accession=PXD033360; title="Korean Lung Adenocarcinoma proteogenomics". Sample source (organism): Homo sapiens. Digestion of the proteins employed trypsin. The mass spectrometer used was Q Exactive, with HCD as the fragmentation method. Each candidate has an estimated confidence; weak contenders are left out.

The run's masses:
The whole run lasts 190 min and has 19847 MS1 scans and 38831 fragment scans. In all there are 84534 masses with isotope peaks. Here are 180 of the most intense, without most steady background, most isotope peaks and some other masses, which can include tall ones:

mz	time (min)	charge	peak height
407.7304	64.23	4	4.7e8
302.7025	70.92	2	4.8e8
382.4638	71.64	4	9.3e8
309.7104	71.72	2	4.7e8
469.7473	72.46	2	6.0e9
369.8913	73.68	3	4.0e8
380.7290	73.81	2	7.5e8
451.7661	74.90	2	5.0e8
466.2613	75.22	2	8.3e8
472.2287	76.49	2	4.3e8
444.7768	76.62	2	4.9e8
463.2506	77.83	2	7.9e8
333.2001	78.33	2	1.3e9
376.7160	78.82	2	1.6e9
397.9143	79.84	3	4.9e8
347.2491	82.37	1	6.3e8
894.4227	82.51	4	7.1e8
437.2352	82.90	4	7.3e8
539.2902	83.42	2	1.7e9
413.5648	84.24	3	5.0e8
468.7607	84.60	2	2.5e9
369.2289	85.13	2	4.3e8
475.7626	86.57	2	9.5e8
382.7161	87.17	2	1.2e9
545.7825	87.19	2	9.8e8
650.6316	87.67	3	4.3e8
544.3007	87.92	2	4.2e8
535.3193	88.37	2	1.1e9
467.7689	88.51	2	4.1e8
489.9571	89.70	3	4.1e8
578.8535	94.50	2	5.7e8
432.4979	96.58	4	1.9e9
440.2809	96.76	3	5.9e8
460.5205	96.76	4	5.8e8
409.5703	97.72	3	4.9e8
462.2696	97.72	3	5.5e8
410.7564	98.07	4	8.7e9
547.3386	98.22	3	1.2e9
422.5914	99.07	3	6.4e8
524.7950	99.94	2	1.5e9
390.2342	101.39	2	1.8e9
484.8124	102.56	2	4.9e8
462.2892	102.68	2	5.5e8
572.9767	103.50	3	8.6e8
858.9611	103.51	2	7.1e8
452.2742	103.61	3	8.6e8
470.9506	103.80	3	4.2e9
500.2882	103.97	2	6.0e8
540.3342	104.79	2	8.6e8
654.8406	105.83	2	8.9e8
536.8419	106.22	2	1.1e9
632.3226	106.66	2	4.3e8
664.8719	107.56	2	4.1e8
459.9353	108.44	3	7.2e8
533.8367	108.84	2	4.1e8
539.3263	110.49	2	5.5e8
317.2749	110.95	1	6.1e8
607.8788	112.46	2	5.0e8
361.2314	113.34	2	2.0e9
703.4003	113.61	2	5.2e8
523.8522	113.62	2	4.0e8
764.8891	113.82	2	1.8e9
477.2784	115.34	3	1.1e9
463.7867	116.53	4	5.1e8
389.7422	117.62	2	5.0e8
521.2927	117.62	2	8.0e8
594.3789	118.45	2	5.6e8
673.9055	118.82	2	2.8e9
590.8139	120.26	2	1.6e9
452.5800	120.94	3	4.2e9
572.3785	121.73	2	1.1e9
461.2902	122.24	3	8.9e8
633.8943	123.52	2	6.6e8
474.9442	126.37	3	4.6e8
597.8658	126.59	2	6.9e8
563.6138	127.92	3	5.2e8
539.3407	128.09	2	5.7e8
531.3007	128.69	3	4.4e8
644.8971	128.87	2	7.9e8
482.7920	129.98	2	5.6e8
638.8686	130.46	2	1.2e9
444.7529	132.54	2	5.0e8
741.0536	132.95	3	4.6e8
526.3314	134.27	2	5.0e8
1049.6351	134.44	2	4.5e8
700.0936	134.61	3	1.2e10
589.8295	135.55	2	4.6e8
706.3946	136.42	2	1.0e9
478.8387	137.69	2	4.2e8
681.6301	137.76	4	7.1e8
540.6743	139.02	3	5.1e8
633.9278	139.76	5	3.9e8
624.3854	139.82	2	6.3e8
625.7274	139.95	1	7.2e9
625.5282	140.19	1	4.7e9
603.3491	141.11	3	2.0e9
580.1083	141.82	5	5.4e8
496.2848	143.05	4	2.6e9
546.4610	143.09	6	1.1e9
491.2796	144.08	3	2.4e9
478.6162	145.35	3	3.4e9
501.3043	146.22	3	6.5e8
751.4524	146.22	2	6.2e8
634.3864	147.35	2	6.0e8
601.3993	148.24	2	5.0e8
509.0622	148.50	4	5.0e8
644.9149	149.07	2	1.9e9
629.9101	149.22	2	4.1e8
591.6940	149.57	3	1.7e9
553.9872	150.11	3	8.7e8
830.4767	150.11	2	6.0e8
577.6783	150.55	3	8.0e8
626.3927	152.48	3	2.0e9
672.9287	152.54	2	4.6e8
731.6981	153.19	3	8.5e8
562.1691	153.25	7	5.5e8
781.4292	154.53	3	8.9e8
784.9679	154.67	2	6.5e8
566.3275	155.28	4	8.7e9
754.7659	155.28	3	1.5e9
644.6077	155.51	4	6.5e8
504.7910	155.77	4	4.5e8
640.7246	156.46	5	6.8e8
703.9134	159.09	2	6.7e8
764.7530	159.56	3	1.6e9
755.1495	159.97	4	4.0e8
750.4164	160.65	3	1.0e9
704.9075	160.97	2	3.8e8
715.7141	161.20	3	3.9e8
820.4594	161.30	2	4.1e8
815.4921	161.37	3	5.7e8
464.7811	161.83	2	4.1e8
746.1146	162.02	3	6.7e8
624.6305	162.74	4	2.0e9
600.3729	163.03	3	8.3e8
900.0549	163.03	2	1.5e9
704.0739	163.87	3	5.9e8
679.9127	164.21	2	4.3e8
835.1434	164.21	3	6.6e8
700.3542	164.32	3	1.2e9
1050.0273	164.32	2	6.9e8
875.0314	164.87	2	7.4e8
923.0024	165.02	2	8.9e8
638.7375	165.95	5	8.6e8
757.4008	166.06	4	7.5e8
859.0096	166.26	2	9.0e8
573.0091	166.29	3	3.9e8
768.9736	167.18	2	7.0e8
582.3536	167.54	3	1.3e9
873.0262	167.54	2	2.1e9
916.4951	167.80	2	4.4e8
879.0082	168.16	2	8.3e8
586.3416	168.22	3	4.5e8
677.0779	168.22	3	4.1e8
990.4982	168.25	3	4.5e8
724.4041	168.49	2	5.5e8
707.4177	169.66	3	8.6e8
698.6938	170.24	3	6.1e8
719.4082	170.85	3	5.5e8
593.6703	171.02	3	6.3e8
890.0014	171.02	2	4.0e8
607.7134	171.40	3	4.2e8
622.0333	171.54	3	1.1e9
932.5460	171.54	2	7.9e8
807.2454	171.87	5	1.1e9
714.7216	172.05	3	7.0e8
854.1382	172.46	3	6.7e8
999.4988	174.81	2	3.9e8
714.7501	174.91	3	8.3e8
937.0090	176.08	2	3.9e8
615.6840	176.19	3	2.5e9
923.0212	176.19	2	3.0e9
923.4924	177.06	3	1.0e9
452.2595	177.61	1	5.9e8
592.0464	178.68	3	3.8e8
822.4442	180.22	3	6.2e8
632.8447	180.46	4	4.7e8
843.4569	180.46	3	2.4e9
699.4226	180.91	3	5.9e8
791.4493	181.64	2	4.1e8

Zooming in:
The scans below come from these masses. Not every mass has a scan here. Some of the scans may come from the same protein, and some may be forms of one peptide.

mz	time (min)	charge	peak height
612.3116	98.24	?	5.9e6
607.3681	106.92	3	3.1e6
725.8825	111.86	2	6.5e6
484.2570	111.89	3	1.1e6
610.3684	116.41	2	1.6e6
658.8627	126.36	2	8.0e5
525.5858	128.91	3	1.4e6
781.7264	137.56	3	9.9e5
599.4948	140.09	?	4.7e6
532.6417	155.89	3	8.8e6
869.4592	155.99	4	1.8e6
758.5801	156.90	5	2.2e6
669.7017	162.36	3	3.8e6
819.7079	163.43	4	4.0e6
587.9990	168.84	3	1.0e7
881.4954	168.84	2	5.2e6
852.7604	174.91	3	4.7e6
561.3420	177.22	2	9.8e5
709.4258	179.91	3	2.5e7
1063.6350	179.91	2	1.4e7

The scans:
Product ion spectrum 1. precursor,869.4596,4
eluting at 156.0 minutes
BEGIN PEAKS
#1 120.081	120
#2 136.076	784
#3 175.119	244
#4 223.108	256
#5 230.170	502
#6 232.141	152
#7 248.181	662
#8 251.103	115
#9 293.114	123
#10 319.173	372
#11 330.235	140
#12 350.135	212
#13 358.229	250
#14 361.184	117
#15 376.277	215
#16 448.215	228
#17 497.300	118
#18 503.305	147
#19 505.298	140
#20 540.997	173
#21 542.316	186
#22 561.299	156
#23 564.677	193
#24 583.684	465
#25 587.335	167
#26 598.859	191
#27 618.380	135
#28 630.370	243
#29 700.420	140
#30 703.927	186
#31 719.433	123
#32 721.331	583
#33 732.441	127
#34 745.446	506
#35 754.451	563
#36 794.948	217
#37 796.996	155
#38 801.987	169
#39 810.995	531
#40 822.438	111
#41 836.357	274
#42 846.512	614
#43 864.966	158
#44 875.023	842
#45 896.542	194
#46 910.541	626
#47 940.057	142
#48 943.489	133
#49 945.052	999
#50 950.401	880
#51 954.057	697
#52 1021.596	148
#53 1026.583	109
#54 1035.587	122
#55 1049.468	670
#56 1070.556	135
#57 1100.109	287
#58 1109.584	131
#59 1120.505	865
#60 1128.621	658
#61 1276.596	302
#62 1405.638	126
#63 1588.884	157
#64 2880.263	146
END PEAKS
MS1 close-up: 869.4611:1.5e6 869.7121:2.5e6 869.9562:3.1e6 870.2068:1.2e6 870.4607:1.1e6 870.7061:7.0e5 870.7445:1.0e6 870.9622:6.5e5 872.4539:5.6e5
Annotated peaks: 175.119 -> y1 | 232.141 -> y2 | 319.173 -> y3 | 448.215 -> y4 | 561.299 -> y5 | 721.331 -> y6 | 836.357 -> y7 | 950.401 -> y8 | 1049.468 -> y9 | 1120.505 -> y10 | 1276.596 -> y12 | 1405.638 -> y13 | 358.229 -> b1 | 505.298 -> b2 | 618.380 -> b3 | 719.433 -> b4 | 542.316 -> b7^2 | 598.859 -> b8^2 | 703.927 -> b10^2 | 754.451 -> b11^2 | 503.305 -> b11^3 | 810.995 -> b12^2 | 540.997 -> b12^3 | 846.512 -> b13^2 | 564.677 -> b13^3 | 875.023 -> b14^2 | 583.684 -> b14^3 | 910.541 -> b15^2 | 954.057 -> b16^2 | 1035.587 -> b17^2 | 1100.109 -> b18^2 | 1128.621 -> b19^2 | 745.446 -> b11-H2O^2 | 801.987 -> b12-H2O^2 | 945.052 -> b16-H2O^2 | 1026.583 -> b17-H2O^2 | 330.235 -> a1 | 223.108 -> internal SY-CO | 251.103 -> internal SY | 293.114 -> internal YE | 350.135 -> internal YEG | 120.081 -> F immonium | 136.076 -> Y immonium | 230.170 -> tag ion
Matches: {"[TMT6plex]-QFLTAHRLPLTLAGASYEGVAVNDC[Carbamidomethyl]IESGR": "high, 99%"}
Source protein: Protoporphyrinogen oxidase (PPOX, P50336)

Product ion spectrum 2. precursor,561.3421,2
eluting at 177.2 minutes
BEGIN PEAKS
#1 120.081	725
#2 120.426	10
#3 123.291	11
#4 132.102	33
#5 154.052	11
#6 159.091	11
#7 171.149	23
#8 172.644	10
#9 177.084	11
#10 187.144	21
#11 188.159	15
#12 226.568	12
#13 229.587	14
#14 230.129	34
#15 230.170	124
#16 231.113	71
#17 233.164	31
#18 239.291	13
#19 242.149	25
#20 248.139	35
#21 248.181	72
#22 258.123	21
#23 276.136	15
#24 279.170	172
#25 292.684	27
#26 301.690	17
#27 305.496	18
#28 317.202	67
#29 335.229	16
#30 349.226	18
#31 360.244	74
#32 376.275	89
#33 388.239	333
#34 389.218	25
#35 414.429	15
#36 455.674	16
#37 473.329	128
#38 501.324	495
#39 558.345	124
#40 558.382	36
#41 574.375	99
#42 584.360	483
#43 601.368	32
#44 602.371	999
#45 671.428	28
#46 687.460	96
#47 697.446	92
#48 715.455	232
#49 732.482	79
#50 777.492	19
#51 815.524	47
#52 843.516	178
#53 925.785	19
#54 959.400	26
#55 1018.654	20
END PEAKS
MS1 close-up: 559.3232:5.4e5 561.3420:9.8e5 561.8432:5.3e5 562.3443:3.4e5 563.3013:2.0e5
Annotated peaks: 132.102 -> y1 | 279.170 -> y2 | 317.202 -> b1 | 388.239 -> b2 | 501.324 -> b3 | 602.371 -> b4 | 715.455 -> b5 | 843.516 -> b6 | 389.218 -> y3-H2O | 584.360 -> b4-H2O | 697.446 -> b5-H2O | 360.244 -> a2 | 473.329 -> a3 | 574.375 -> a4 | 687.460 -> a5 | 815.524 -> a6 | 242.149 -> internal IQ | 248.139 -> internal QF-CO | 276.136 -> internal QF | 120.081 -> F immonium | 230.170 -> tag ion
Matches: {"[TMT6plex]-SALTIQFI": "high, 99%"}
Source protein: Ras-related protein R-Ras (RRAS, P10301) (or a close relative)

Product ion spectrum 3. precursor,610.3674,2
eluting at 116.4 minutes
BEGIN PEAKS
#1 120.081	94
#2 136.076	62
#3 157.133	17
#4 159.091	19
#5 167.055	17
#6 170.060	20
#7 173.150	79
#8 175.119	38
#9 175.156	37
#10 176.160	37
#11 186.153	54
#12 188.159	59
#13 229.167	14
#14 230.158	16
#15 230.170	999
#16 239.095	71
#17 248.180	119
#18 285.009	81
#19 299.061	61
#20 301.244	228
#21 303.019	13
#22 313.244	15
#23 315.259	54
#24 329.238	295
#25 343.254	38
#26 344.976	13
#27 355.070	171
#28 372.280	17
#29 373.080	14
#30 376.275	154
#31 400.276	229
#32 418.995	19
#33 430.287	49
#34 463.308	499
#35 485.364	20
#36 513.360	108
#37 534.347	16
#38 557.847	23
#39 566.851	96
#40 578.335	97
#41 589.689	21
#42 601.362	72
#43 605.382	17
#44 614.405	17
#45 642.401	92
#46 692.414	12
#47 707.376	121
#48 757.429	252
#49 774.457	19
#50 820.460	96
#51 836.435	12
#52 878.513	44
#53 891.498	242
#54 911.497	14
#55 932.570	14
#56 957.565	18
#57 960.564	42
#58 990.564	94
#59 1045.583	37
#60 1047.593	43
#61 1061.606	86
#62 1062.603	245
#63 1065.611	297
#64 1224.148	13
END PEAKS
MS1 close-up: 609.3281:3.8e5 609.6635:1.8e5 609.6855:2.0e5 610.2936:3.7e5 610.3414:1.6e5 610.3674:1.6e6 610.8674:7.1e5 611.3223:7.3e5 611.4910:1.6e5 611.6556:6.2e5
Annotated peaks: 463.308 -> y2 | 578.335 -> y3 | 707.376 -> y4 | 820.460 -> y5 | 891.498 -> y6 | 329.238 -> b1 | 400.276 -> b2 | 513.360 -> b3 | 642.401 -> b4 | 757.429 -> b5 | 557.847 -> b6^2 | 301.244 -> a1 | 372.280 -> a2 | 485.364 -> a3 | 614.405 -> a4 | 601.362 -> precursor-H2O^2 | 230.170 -> tag ion
Matches: {"[TMT6plex]-VALEDK[TMT6plex]S": "high, 99%"}
Source protein: Probable ATP-dependent RNA helicase DDX52 (DDX52, Q9Y2R4)

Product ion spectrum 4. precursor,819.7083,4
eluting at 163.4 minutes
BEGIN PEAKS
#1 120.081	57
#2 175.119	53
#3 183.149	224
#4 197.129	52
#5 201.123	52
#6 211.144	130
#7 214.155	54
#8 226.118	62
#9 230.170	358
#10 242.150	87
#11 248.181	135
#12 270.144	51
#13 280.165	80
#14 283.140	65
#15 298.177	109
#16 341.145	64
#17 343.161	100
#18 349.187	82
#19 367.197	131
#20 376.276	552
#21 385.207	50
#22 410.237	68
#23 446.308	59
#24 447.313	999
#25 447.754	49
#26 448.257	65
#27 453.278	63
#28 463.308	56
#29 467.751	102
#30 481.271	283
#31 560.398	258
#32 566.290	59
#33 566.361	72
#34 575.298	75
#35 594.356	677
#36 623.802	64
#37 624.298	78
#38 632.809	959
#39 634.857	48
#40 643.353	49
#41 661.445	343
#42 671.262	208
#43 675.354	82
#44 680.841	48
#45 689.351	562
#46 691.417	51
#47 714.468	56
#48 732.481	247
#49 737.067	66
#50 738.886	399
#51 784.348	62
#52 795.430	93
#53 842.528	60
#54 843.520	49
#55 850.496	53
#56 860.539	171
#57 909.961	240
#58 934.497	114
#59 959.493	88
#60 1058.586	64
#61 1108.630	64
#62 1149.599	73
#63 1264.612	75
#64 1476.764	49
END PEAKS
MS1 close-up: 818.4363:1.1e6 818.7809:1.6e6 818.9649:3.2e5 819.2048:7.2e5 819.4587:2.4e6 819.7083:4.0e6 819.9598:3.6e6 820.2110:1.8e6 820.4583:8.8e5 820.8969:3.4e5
Annotated peaks: 376.276 -> y1 | 447.313 -> y2 | 560.398 -> y3 | 661.445 -> y4 | 732.481 -> y5 | 860.539 -> y6 | 481.271 -> b2 | 594.356 -> b3 | 410.237 -> b5^2 | 934.497 -> b6 | 467.751 -> b6^2 | 575.298 -> b8^2 | 1264.612 -> b9 | 632.809 -> b9^2 | 689.351 -> b10^2 | 1476.764 -> b11 | 738.886 -> b11^2 | 795.430 -> b12^2 | 909.961 -> b15^2 | 959.493 -> b16^2 | 714.468 -> y5-H2O | 842.528 -> y6-H2O | 843.520 -> y6-NH3 | 566.290 -> b8-H2O^2 | 623.802 -> b9-H2O^2 | 624.298 -> b9-NH3^2 | 680.841 -> b10-NH3^2 | 453.278 -> a2 | 566.361 -> a3 | 183.149 -> internal LP-CO | 197.129 -> internal VP | 201.123 -> internal IS | 211.144 -> internal LP | 214.155 -> internal IQ-CO | 226.118 -> internal PQ | 242.150 -> internal IQ | 280.165 -> internal PIS-H2O | 298.177 -> internal PIS | 341.145 -> internal PQD | 343.161 -> internal LGGD | 385.207 -> internal PISS | 671.262 -> internal PQDSQD | 230.170 -> tag ion
Matches: {"[TMT6plex]-NHLPQDSQDLVLGGDVPISSIQATIAK[TMT6plex] selected as M+1": "high, 99%"}
Source protein: Tyrosine-protein phosphatase non-receptor type 23 (PTPN23, Q9H3S7)

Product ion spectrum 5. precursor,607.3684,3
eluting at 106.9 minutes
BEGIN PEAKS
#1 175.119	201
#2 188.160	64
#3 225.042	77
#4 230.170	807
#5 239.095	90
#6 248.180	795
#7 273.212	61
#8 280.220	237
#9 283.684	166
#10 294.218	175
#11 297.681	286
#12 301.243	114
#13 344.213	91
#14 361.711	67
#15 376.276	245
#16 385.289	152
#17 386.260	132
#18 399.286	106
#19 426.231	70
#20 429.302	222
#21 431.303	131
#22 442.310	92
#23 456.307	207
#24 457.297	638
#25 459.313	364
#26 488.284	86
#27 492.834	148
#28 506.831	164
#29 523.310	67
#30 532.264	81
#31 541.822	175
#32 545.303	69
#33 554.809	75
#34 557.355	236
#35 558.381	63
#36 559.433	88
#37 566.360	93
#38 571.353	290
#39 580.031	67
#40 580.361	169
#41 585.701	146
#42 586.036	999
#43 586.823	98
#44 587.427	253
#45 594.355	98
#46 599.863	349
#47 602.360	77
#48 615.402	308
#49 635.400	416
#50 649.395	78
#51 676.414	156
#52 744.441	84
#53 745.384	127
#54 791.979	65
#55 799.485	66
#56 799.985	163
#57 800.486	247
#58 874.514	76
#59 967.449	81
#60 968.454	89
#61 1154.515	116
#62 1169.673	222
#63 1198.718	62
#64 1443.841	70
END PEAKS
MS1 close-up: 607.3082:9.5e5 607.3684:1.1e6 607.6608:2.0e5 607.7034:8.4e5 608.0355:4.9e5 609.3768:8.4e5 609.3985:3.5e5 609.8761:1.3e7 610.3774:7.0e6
Annotated peaks: 376.276 -> y1 | 523.310 -> y2 | 587.427 -> b1 | 294.218 -> b1^2 | 399.286 -> b3^2 | 456.307 -> b4^2 | 506.831 -> b5^2 | 571.353 -> b6^2 | 1198.718 -> b7 | 599.863 -> b7^2 | 649.395 -> b8^2 | 459.313 -> y2-CH4SO | 558.381 -> y3-CH4SO | 615.402 -> y4-CH4SO | 744.441 -> y5-CH4SO | 1169.673 -> y9-CH4SO | 559.433 -> a1 | 586.036 -> precursor-CH4SO^3 | 230.170 -> tag ion
Matches: {"[TMT6plex]-K[TMT6plex]PLNTEGVM[Oxidation]K[TMT6plex]": "high, 99%"}
Source protein: Coagulation factor XIII A chain (F13A1, P00488)

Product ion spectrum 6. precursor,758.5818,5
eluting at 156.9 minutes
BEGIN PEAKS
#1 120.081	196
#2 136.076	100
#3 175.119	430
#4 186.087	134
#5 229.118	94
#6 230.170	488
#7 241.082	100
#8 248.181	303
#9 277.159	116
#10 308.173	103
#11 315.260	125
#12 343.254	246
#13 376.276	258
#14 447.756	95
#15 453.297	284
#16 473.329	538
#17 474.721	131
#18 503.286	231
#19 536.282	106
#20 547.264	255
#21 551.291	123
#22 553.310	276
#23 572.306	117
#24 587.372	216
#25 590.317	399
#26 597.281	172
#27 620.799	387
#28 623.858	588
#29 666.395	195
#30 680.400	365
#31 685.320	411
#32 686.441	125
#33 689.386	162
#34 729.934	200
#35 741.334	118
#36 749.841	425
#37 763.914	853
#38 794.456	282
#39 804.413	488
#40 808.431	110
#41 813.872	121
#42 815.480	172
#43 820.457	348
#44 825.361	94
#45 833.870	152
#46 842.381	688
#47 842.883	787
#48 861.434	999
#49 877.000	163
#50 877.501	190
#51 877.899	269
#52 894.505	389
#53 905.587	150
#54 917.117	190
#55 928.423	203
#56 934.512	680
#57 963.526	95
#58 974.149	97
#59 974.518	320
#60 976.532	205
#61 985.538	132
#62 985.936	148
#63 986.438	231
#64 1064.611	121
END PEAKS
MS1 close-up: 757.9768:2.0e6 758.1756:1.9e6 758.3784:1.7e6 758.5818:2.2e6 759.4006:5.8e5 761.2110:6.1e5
Annotated peaks: 175.119 -> y1 | 597.281 -> y4 | 343.254 -> b1 | 503.286 -> b2 | 590.317 -> b3 | 689.386 -> b4 | 804.413 -> b5 | 861.434 -> b6 | 974.518 -> b7 | 763.914 -> b12^2 | 820.457 -> b13^2 | 877.000 -> b14^2 | 934.512 -> b15^2 | 572.306 -> b3-H2O | 315.260 -> a1 | 553.310 -> internal PARLD | 666.395 -> internal PARLDI | 120.081 -> F immonium | 136.076 -> Y immonium | 230.170 -> tag ion | 877.501 -> b14^2 iso1
Matches: {"[TMT6plex]-IC[Carbamidomethyl]SVDGIPARLDILDTAGQEEFGAM[Oxidation]REQYMR selected as M+2": "medium, 70%", "[TMT6plex]-IC[Carbamidomethyl]SVDGIPARLDILDTAGQEEFGAMREQYM[Oxidation]R selected as M+2": "very low, 20%"}
The peaks do not settle the modification site.
Source protein: Ras-related protein R-Ras (RRAS, P10301)

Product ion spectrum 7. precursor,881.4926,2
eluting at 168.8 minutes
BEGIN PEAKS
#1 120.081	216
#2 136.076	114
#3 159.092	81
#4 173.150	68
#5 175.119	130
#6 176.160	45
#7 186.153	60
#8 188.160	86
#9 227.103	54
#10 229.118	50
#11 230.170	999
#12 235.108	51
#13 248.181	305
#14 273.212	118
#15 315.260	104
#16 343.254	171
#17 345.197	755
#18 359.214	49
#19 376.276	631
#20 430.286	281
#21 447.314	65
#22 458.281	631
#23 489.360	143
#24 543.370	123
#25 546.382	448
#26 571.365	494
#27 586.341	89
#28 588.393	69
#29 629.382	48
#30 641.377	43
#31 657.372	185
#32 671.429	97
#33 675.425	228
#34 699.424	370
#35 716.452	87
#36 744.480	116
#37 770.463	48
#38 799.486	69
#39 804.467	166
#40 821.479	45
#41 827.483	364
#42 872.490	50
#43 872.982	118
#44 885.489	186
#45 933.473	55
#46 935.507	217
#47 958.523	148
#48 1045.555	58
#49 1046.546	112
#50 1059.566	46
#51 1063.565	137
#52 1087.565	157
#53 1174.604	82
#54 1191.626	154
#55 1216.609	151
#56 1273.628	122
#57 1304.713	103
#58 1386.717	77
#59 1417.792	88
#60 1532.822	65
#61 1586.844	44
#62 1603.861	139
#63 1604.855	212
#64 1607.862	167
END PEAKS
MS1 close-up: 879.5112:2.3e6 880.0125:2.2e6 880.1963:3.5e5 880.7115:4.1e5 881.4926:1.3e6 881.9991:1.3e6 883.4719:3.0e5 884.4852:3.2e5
Annotated peaks: 376.276 -> y1 | 489.360 -> y2 | 546.382 -> y3 | 675.425 -> y4 | 804.467 -> y5 | 935.507 -> y6 | 1063.565 -> y7 | 1191.626 -> y8 | 1304.713 -> y9 | 1417.792 -> y10 | 345.197 -> b1 | 458.281 -> b2 | 571.365 -> b3 | 699.424 -> b4 | 827.483 -> b5 | 958.523 -> b6 | 1087.565 -> b7 | 1216.609 -> b8 | 1273.628 -> b9 | 1386.717 -> b10 | 1045.555 -> y7-H2O | 1046.546 -> y7-NH3 | 1174.604 -> y8-NH3 | 430.286 -> a2 | 543.370 -> a3 | 671.429 -> a4 | 799.486 -> a5 | 1059.566 -> a7 | 872.490 -> precursor-H2O^2 | 872.982 -> precursor-NH3^2 | 230.170 -> tag ion
Matches: {"[TMT6plex]-DLLQQMEEGLK[TMT6plex]": "high, 99%"}
Source protein: LanC-like protein 2 (LANCL2, Q9NS86)

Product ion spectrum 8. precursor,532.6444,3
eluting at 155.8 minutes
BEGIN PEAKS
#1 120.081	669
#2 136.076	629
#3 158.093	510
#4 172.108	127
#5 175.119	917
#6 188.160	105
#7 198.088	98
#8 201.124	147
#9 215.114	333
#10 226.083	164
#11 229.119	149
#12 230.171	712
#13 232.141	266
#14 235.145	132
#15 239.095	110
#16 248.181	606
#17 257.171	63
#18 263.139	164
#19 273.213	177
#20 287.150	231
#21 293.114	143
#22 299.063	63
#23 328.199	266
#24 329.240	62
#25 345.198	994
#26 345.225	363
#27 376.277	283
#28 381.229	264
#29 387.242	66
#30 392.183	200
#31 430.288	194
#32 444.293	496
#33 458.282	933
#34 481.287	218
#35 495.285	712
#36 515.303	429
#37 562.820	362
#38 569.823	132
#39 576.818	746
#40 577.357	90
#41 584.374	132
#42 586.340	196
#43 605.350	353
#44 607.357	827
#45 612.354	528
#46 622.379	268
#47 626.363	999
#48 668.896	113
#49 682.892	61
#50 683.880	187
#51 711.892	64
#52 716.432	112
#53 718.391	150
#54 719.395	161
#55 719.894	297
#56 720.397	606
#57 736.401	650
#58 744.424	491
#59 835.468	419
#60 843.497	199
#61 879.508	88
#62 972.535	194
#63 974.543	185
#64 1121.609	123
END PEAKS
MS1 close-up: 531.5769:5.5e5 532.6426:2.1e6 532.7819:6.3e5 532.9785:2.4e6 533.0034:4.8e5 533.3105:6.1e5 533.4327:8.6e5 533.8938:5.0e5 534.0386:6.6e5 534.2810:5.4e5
Annotated peaks: 175.119 -> y1 | 232.141 -> y2 | 345.225 -> y3 | 444.293 -> y4 | 607.357 -> y5 | 736.401 -> y6 | 835.468 -> y7 | 569.823 -> y9^2 | 626.363 -> y10^2 | 345.198 -> b1 | 458.282 -> b2 | 605.350 -> b3 | 381.229 -> b4^2 | 495.285 -> b6^2 | 576.818 -> b7^2 | 682.892 -> b9^2 | 158.093 -> y1-NH3 | 215.114 -> y2-NH3 | 328.199 -> y3-NH3 | 718.391 -> y6-H2O | 974.543 -> y8-NH3 | 1121.609 -> y9-NH3 | 744.424 -> b4-NH3 | 843.497 -> b5-NH3 | 972.535 -> b6-NH3 | 430.288 -> a2 | 577.357 -> a3 | 201.124 -> internal VE-CO | 229.119 -> internal VE | 235.145 -> internal YV-CO | 263.139 -> internal YV | 293.114 -> internal EY | 392.183 -> internal VEY | 120.081 -> F immonium | 136.076 -> Y immonium | 230.171 -> tag ion
Matches: {"[TMT6plex]-DLFRVEYVIGR": "fairly high, 90%"}
Source protein: Coagulation factor XIII A chain (F13A1, P00488)

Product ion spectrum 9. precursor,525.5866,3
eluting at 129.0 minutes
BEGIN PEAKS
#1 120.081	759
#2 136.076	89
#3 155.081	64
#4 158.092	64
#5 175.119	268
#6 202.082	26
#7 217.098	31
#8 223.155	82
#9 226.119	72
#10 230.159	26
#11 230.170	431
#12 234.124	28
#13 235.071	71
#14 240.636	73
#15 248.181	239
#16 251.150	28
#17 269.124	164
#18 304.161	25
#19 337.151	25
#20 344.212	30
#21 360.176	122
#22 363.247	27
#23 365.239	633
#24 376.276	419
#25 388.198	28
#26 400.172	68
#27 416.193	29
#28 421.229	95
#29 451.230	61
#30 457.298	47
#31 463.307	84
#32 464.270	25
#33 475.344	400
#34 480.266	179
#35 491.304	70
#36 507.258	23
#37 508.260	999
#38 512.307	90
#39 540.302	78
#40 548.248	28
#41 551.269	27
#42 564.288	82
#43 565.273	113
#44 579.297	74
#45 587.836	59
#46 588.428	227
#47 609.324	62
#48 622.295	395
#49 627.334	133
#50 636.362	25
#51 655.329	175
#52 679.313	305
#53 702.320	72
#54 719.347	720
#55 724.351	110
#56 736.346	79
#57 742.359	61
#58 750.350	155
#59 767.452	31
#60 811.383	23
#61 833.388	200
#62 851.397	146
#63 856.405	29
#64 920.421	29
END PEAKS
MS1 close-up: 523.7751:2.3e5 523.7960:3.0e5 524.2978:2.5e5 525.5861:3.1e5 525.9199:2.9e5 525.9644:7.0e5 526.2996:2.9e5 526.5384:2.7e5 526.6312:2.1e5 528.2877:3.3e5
Annotated peaks: 175.119 -> y1 | 304.161 -> y2 | 451.230 -> y3 | 226.119 -> y3^2 | 565.273 -> y4 | 622.295 -> y5 | 719.347 -> y6 | 360.176 -> y6^2 | 833.388 -> y7 | 920.421 -> y8 | 508.260 -> b2 | 655.329 -> b3 | 742.359 -> b4 | 856.405 -> b5 | 158.092 -> y1-NH3 | 548.248 -> y4-NH3 | 702.320 -> y6-NH3 | 724.351 -> b4-H2O | 480.266 -> a2 | 627.334 -> a3 | 155.081 -> internal PG | 202.082 -> internal SN | 269.124 -> internal NPG | 416.193 -> internal PGNF | 120.081 -> F immonium | 136.076 -> Y immonium | 230.170 -> tag ion
Matches: {"[TMT6plex]-DYFSNPGNFER": "high, 99%"}
Source protein: RAB11-binding protein RELCH (RELCH, Q9P260)

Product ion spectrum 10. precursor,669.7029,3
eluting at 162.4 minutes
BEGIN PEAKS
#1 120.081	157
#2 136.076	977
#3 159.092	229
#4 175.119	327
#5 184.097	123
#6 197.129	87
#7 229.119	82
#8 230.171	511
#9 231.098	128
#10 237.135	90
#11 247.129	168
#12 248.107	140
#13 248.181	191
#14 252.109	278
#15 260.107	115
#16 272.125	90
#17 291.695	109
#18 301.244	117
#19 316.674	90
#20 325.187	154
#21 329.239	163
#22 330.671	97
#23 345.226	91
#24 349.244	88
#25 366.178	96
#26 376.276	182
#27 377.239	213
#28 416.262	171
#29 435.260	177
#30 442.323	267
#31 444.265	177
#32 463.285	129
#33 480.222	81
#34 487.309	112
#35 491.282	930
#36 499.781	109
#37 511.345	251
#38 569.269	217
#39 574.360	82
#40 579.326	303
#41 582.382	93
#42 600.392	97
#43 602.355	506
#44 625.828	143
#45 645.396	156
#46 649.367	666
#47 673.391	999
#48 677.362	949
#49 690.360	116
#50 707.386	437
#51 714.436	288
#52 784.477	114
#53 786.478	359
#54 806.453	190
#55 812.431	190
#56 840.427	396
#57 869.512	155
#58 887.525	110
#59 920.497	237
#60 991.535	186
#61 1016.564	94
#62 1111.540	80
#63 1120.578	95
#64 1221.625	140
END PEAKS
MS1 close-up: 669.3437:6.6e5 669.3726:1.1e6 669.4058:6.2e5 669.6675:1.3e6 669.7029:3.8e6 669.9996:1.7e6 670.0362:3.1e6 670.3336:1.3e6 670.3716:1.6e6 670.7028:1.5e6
Annotated peaks: 175.119 -> y1 | 345.226 -> y3 | 416.262 -> y4 | 579.326 -> y5 | 707.386 -> y6 | 806.453 -> y7 | 920.497 -> y8 | 991.535 -> y9 | 1120.578 -> y10 | 1221.625 -> y11 | 329.239 -> b1 | 442.323 -> b2 | 602.355 -> b3 | 673.391 -> b4 | 786.478 -> b5 | 887.525 -> b6 | 1016.564 -> b7 | 690.360 -> y6-NH3 | 869.512 -> b6-H2O | 301.244 -> a1 | 574.360 -> a3 | 645.396 -> a4 | 231.098 -> internal TE | 136.076 -> Y immonium | 230.171 -> tag ion
Matches: {"[TMT6plex]-VLC[Carbamidomethyl]ALTEANVQYAAVR": "high, 99%"}
Source protein: Tyrosine-protein phosphatase non-receptor type 23 (PTPN23, Q9H3S7)

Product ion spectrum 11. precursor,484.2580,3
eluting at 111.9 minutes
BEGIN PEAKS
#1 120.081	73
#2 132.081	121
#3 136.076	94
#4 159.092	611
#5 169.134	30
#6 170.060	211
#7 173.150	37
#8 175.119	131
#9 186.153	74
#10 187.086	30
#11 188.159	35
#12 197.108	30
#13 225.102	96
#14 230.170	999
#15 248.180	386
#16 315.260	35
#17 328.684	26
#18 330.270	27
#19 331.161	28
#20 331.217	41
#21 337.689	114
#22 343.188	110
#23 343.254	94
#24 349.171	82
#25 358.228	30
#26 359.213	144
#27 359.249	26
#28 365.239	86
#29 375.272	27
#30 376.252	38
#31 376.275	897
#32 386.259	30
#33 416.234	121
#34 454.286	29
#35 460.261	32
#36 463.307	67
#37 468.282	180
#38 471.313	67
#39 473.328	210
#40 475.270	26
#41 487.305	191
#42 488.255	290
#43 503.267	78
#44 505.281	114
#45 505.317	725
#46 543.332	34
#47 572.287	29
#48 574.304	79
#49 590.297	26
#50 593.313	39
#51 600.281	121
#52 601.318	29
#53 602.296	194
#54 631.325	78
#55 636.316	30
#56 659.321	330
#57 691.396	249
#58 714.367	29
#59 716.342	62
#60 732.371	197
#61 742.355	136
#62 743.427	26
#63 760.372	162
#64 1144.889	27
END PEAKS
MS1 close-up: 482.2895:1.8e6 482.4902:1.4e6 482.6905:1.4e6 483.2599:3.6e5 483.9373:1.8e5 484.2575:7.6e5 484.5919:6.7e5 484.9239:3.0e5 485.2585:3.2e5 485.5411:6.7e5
Annotated peaks: 376.275 -> y1 | 505.317 -> y2 | 691.396 -> y3 | 359.213 -> b1 | 488.255 -> b2 | 602.296 -> b3 | 659.321 -> b4 | 760.372 -> b5 | 359.249 -> y1-NH3 | 487.305 -> y2-H2O | 337.689 -> y3-NH3^2 | 416.234 -> y5-H2O^2 | 742.355 -> b5-H2O | 331.217 -> a1 | 460.261 -> a2 | 574.304 -> a3 | 631.325 -> a4 | 732.371 -> a5 | 159.092 -> W immonium | 230.170 -> tag ion
Matches: {"[TMT6plex]-EENGTWEK[TMT6plex]": "high, 99%"}
Source protein: Protein SEC13 homolog (SEC13, P55735)

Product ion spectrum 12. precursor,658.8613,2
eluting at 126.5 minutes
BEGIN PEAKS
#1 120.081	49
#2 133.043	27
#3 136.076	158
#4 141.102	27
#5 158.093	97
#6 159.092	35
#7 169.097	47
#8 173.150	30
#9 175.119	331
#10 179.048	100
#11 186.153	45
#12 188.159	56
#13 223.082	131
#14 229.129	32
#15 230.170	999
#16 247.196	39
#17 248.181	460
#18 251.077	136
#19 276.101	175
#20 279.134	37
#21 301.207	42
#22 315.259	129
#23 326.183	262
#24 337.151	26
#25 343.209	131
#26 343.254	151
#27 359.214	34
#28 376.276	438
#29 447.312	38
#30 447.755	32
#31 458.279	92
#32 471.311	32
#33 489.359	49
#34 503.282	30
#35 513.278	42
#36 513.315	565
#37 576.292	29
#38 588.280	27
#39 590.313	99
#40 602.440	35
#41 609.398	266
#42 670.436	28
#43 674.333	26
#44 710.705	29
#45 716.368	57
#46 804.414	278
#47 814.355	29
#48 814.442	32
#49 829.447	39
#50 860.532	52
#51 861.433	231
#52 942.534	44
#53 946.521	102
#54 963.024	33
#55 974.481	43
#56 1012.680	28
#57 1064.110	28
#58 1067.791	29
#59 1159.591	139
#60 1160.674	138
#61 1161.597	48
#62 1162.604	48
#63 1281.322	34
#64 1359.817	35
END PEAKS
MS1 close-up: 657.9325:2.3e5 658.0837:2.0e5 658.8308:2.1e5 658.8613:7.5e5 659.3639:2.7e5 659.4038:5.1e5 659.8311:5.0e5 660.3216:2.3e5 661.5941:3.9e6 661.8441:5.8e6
Annotated peaks: 175.119 -> y1 | 343.209 -> y3 | 513.315 -> y5 | 814.442 -> y8 | 974.481 -> y9 | 343.254 -> b1 | 503.282 -> b2 | 590.313 -> b3 | 804.414 -> b5 | 861.433 -> b6 | 158.093 -> y1-NH3 | 229.129 -> y2-NH3 | 326.183 -> y3-NH3 | 315.259 -> a1 | 133.043 -> C(cam) immonium | 230.170 -> tag ion
Matches: {"[TMT6plex]-IC[Carbamidomethyl]SVDGIPAR": "high, 99%"}
Source protein: Ras-related protein R-Ras (RRAS, P10301)

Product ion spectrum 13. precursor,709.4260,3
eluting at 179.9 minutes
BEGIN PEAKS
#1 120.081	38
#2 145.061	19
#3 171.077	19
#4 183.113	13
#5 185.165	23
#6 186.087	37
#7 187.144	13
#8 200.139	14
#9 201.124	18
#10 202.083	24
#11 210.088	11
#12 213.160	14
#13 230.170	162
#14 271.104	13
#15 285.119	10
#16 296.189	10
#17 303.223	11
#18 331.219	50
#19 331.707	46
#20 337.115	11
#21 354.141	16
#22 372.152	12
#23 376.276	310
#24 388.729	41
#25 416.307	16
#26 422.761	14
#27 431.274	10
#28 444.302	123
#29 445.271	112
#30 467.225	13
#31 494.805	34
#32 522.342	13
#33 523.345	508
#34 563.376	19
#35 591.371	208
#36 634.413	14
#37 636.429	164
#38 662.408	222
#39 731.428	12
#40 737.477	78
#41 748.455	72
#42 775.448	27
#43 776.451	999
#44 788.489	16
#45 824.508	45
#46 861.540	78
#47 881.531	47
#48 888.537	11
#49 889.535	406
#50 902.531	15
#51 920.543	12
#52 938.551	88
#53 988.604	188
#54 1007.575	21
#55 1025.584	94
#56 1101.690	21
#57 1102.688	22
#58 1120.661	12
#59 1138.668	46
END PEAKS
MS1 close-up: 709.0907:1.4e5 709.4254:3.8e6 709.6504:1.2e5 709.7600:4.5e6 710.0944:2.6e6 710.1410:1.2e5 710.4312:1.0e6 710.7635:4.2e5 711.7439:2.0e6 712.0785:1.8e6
Annotated peaks: 376.276 -> y1 | 523.345 -> y2 | 636.429 -> y3 | 737.477 -> y4 | 824.508 -> y5 | 881.531 -> y6 | 938.551 -> y7 | 1025.584 -> y8 | 1138.668 -> y9 | 331.219 -> b1 | 444.302 -> b2 | 591.371 -> b3 | 662.408 -> b4 | 776.451 -> b5 | 889.535 -> b6 | 988.604 -> b7 | 1101.690 -> b8 | 920.543 -> y7-H2O | 1007.575 -> y8-H2O | 1120.661 -> y9-H2O | 303.223 -> a1 | 416.307 -> a2 | 563.376 -> a3 | 634.413 -> a4 | 748.455 -> a5 | 861.540 -> a6 | 145.061 -> internal SG | 183.113 -> internal LS-H2O | 185.165 -> internal IV-CO | 186.087 -> internal AN | 201.124 -> internal LS | 202.083 -> internal SGG | 213.160 -> internal IV | 120.081 -> F immonium | 230.170 -> tag ion | 1102.688 -> b8 iso1
Matches: {"[TMT6plex]-TLFANIVLSGGSTLFK[TMT6plex]": "high, 99%"}
Source protein: Beta-centractin (ACTR1B, P42025)

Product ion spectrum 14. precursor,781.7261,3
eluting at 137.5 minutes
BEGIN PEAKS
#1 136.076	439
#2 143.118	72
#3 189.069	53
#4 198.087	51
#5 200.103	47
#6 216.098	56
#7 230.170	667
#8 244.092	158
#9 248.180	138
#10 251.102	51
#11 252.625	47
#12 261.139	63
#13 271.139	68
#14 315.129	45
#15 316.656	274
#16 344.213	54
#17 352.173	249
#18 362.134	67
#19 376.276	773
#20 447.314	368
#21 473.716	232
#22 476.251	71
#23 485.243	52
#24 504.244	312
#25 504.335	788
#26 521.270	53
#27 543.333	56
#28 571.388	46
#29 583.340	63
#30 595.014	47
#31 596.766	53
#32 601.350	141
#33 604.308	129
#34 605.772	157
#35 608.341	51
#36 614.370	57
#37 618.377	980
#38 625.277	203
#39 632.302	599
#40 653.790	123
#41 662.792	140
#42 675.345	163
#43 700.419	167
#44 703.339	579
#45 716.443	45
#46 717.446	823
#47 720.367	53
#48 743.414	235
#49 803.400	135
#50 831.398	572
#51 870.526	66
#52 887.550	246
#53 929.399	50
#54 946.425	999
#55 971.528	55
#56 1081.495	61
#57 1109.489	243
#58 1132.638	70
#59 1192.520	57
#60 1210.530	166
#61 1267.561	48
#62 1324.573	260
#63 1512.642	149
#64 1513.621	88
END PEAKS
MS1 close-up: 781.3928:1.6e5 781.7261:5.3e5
Annotated peaks: 376.276 -> y1 | 447.314 -> y2 | 504.335 -> y3 | 618.377 -> y4 | 717.446 -> y5 | 887.550 -> y7 | 1132.638 -> y10 | 344.213 -> b2 | 504.244 -> b3 | 632.302 -> b4 | 703.339 -> b5 | 831.398 -> b6 | 946.425 -> b7 | 1109.489 -> b8 | 1210.530 -> b9 | 1267.561 -> b10 | 1324.573 -> b11 | 1512.642 -> b13 | 601.350 -> y4-NH3 | 700.419 -> y5-NH3 | 870.526 -> y7-NH3 | 608.341 -> y11-H2O^2 | 929.399 -> b7-NH3 | 1192.520 -> b9-H2O | 476.251 -> a3 | 604.308 -> a4 | 675.345 -> a5 | 803.400 -> a6 | 1081.495 -> a8 | 189.069 -> internal GM | 198.087 -> internal TGG-H2O | 200.103 -> internal QA | 216.098 -> internal TGG | 244.092 -> internal QD | 271.139 -> internal VNG | 315.129 -> internal AQD | 136.076 -> Y immonium | 230.170 -> tag ion
Matches: {"[TMT6plex]-GGC[Carbamidomethyl]QAQDYTGGMGIVNGAK[TMT6plex] selected as M+1": "high, 99%"}
Source protein: Adipocyte enhancer-binding protein 1 (AEBP1, Q8IUX7)

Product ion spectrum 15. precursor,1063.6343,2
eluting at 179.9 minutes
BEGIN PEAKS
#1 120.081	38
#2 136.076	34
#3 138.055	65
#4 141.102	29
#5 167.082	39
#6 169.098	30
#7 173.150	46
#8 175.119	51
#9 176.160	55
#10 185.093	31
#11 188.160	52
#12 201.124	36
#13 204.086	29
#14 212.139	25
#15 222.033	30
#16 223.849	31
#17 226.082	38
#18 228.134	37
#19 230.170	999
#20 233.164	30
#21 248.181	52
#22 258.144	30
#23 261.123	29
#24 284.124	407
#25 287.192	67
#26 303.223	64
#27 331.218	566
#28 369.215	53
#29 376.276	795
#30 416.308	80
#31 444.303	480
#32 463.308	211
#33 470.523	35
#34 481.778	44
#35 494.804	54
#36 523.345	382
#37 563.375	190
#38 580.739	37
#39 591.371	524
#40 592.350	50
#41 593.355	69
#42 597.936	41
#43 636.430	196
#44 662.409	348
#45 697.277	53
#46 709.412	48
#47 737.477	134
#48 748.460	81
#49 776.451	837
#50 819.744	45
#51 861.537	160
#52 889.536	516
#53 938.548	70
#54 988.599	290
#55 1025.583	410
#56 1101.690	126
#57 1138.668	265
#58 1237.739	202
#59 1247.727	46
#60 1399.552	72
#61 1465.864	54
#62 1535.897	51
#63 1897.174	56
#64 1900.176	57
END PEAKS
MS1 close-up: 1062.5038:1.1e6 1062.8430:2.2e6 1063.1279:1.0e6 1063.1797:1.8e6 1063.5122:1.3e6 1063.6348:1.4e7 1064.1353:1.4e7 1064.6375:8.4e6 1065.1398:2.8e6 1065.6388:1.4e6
The same neutral mass as scan 13, in a different charge state and at about the same time. Shared peaks include scan 13's b8, y1, y2, y3, y4, y7, y8 and y9.
Annotated peaks: 376.276 -> y1 | 523.345 -> y2 | 636.430 -> y3 | 737.477 -> y4 | 938.548 -> y7 | 1025.583 -> y8 | 1138.668 -> y9 | 1237.739 -> y10 | 1535.897 -> y13 | 331.218 -> b1 | 444.303 -> b2 | 591.371 -> b3 | 662.409 -> b4 | 776.451 -> b5 | 889.536 -> b6 | 988.599 -> b7 | 1101.690 -> b8 | 303.223 -> a1 | 416.308 -> a2 | 563.375 -> a3 | 748.460 -> a5 | 861.537 -> a6 | 201.124 -> internal LS | 228.134 -> internal NI | 258.144 -> internal LSG | 120.081 -> F immonium | 230.170 -> tag ion
Matches: {"[TMT6plex]-TLFANIVLSGGSTLFK[TMT6plex]": "high, 99%"}
Source protein: Beta-centractin (ACTR1B, P42025)

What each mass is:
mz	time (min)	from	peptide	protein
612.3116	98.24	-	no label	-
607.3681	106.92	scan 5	[TMT6plex]-K[TMT6plex]PLNTEGVM[Oxidation]K[TMT6plex]	F13A1
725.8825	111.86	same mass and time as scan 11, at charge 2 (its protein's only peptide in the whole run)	[TMT6plex]-EENGTWEK[TMT6plex]	SEC13 (rests on one peptide)
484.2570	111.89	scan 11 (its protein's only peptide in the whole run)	[TMT6plex]-EENGTWEK[TMT6plex]	SEC13 (rests on one peptide)
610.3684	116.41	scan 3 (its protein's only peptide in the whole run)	[TMT6plex]-VALEDK[TMT6plex]S	DDX52 (rests on one peptide)
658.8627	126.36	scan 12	[TMT6plex]-IC[Carbamidomethyl]SVDGIPAR	RRAS
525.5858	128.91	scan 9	[TMT6plex]-DYFSNPGNFER	RELCH
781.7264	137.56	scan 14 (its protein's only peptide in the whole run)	[TMT6plex]-GGC[Carbamidomethyl]QAQDYTGGMGIVNGAK[TMT6plex] selected as M+1	AEBP1 (rests on one peptide)
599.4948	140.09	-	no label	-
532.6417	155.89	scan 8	[TMT6plex]-DLFRVEYVIGR	F13A1
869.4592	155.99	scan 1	[TMT6plex]-QFLTAHRLPLTLAGASYEGVAVNDC[Carbamidomethyl]IESGR	PPOX
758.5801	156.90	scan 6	[TMT6plex]-IC[Carbamidomethyl]SVDGIPARLDILDTAGQEEFGAM[Oxidation]REQYMR selected as M+2 (site uncertain)	RRAS
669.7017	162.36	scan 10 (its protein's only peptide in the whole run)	[TMT6plex]-VLC[Carbamidomethyl]ALTEANVQYAAVR	PTPN23 (rests on one peptide)
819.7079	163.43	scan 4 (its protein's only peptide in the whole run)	[TMT6plex]-NHLPQDSQDLVLGGDVPISSIQATIAK[TMT6plex] selected as M+1	PTPN23 (rests on one peptide)
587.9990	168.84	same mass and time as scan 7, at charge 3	[TMT6plex]-DLLQQMEEGLK[TMT6plex]	LANCL2
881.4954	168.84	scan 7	[TMT6plex]-DLLQQMEEGLK[TMT6plex]	LANCL2
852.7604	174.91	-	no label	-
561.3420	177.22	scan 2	[TMT6plex]-SALTIQFI	RRAS (or a close relative)
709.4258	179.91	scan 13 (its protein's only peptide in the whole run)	[TMT6plex]-TLFANIVLSGGSTLFK[TMT6plex]	ACTR1B (rests on one peptide)
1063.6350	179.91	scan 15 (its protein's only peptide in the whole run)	[TMT6plex]-TLFANIVLSGGSTLFK[TMT6plex]	ACTR1B (rests on one peptide)

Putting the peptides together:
- Scans 2, 6 and 12: 3 peptides of Ras-related protein R-Ras (RRAS, P10301). These scans cover residues 43-50 and 69-99 of its 218 residues. 1 of the peptides could also come from a close relative.
- Scans 4 and 10: 2 peptides of Tyrosine-protein phosphatase non-receptor type 23 (PTPN23, Q9H3S7). These scans cover residues 626-641 and 1478-1504 of its 1636 residues.
- Scans 5 and 8: 2 peptides of Coagulation factor XIII A chain (F13A1, P00488). These scans cover residues 98-108 and 505-514 of its 732 residues.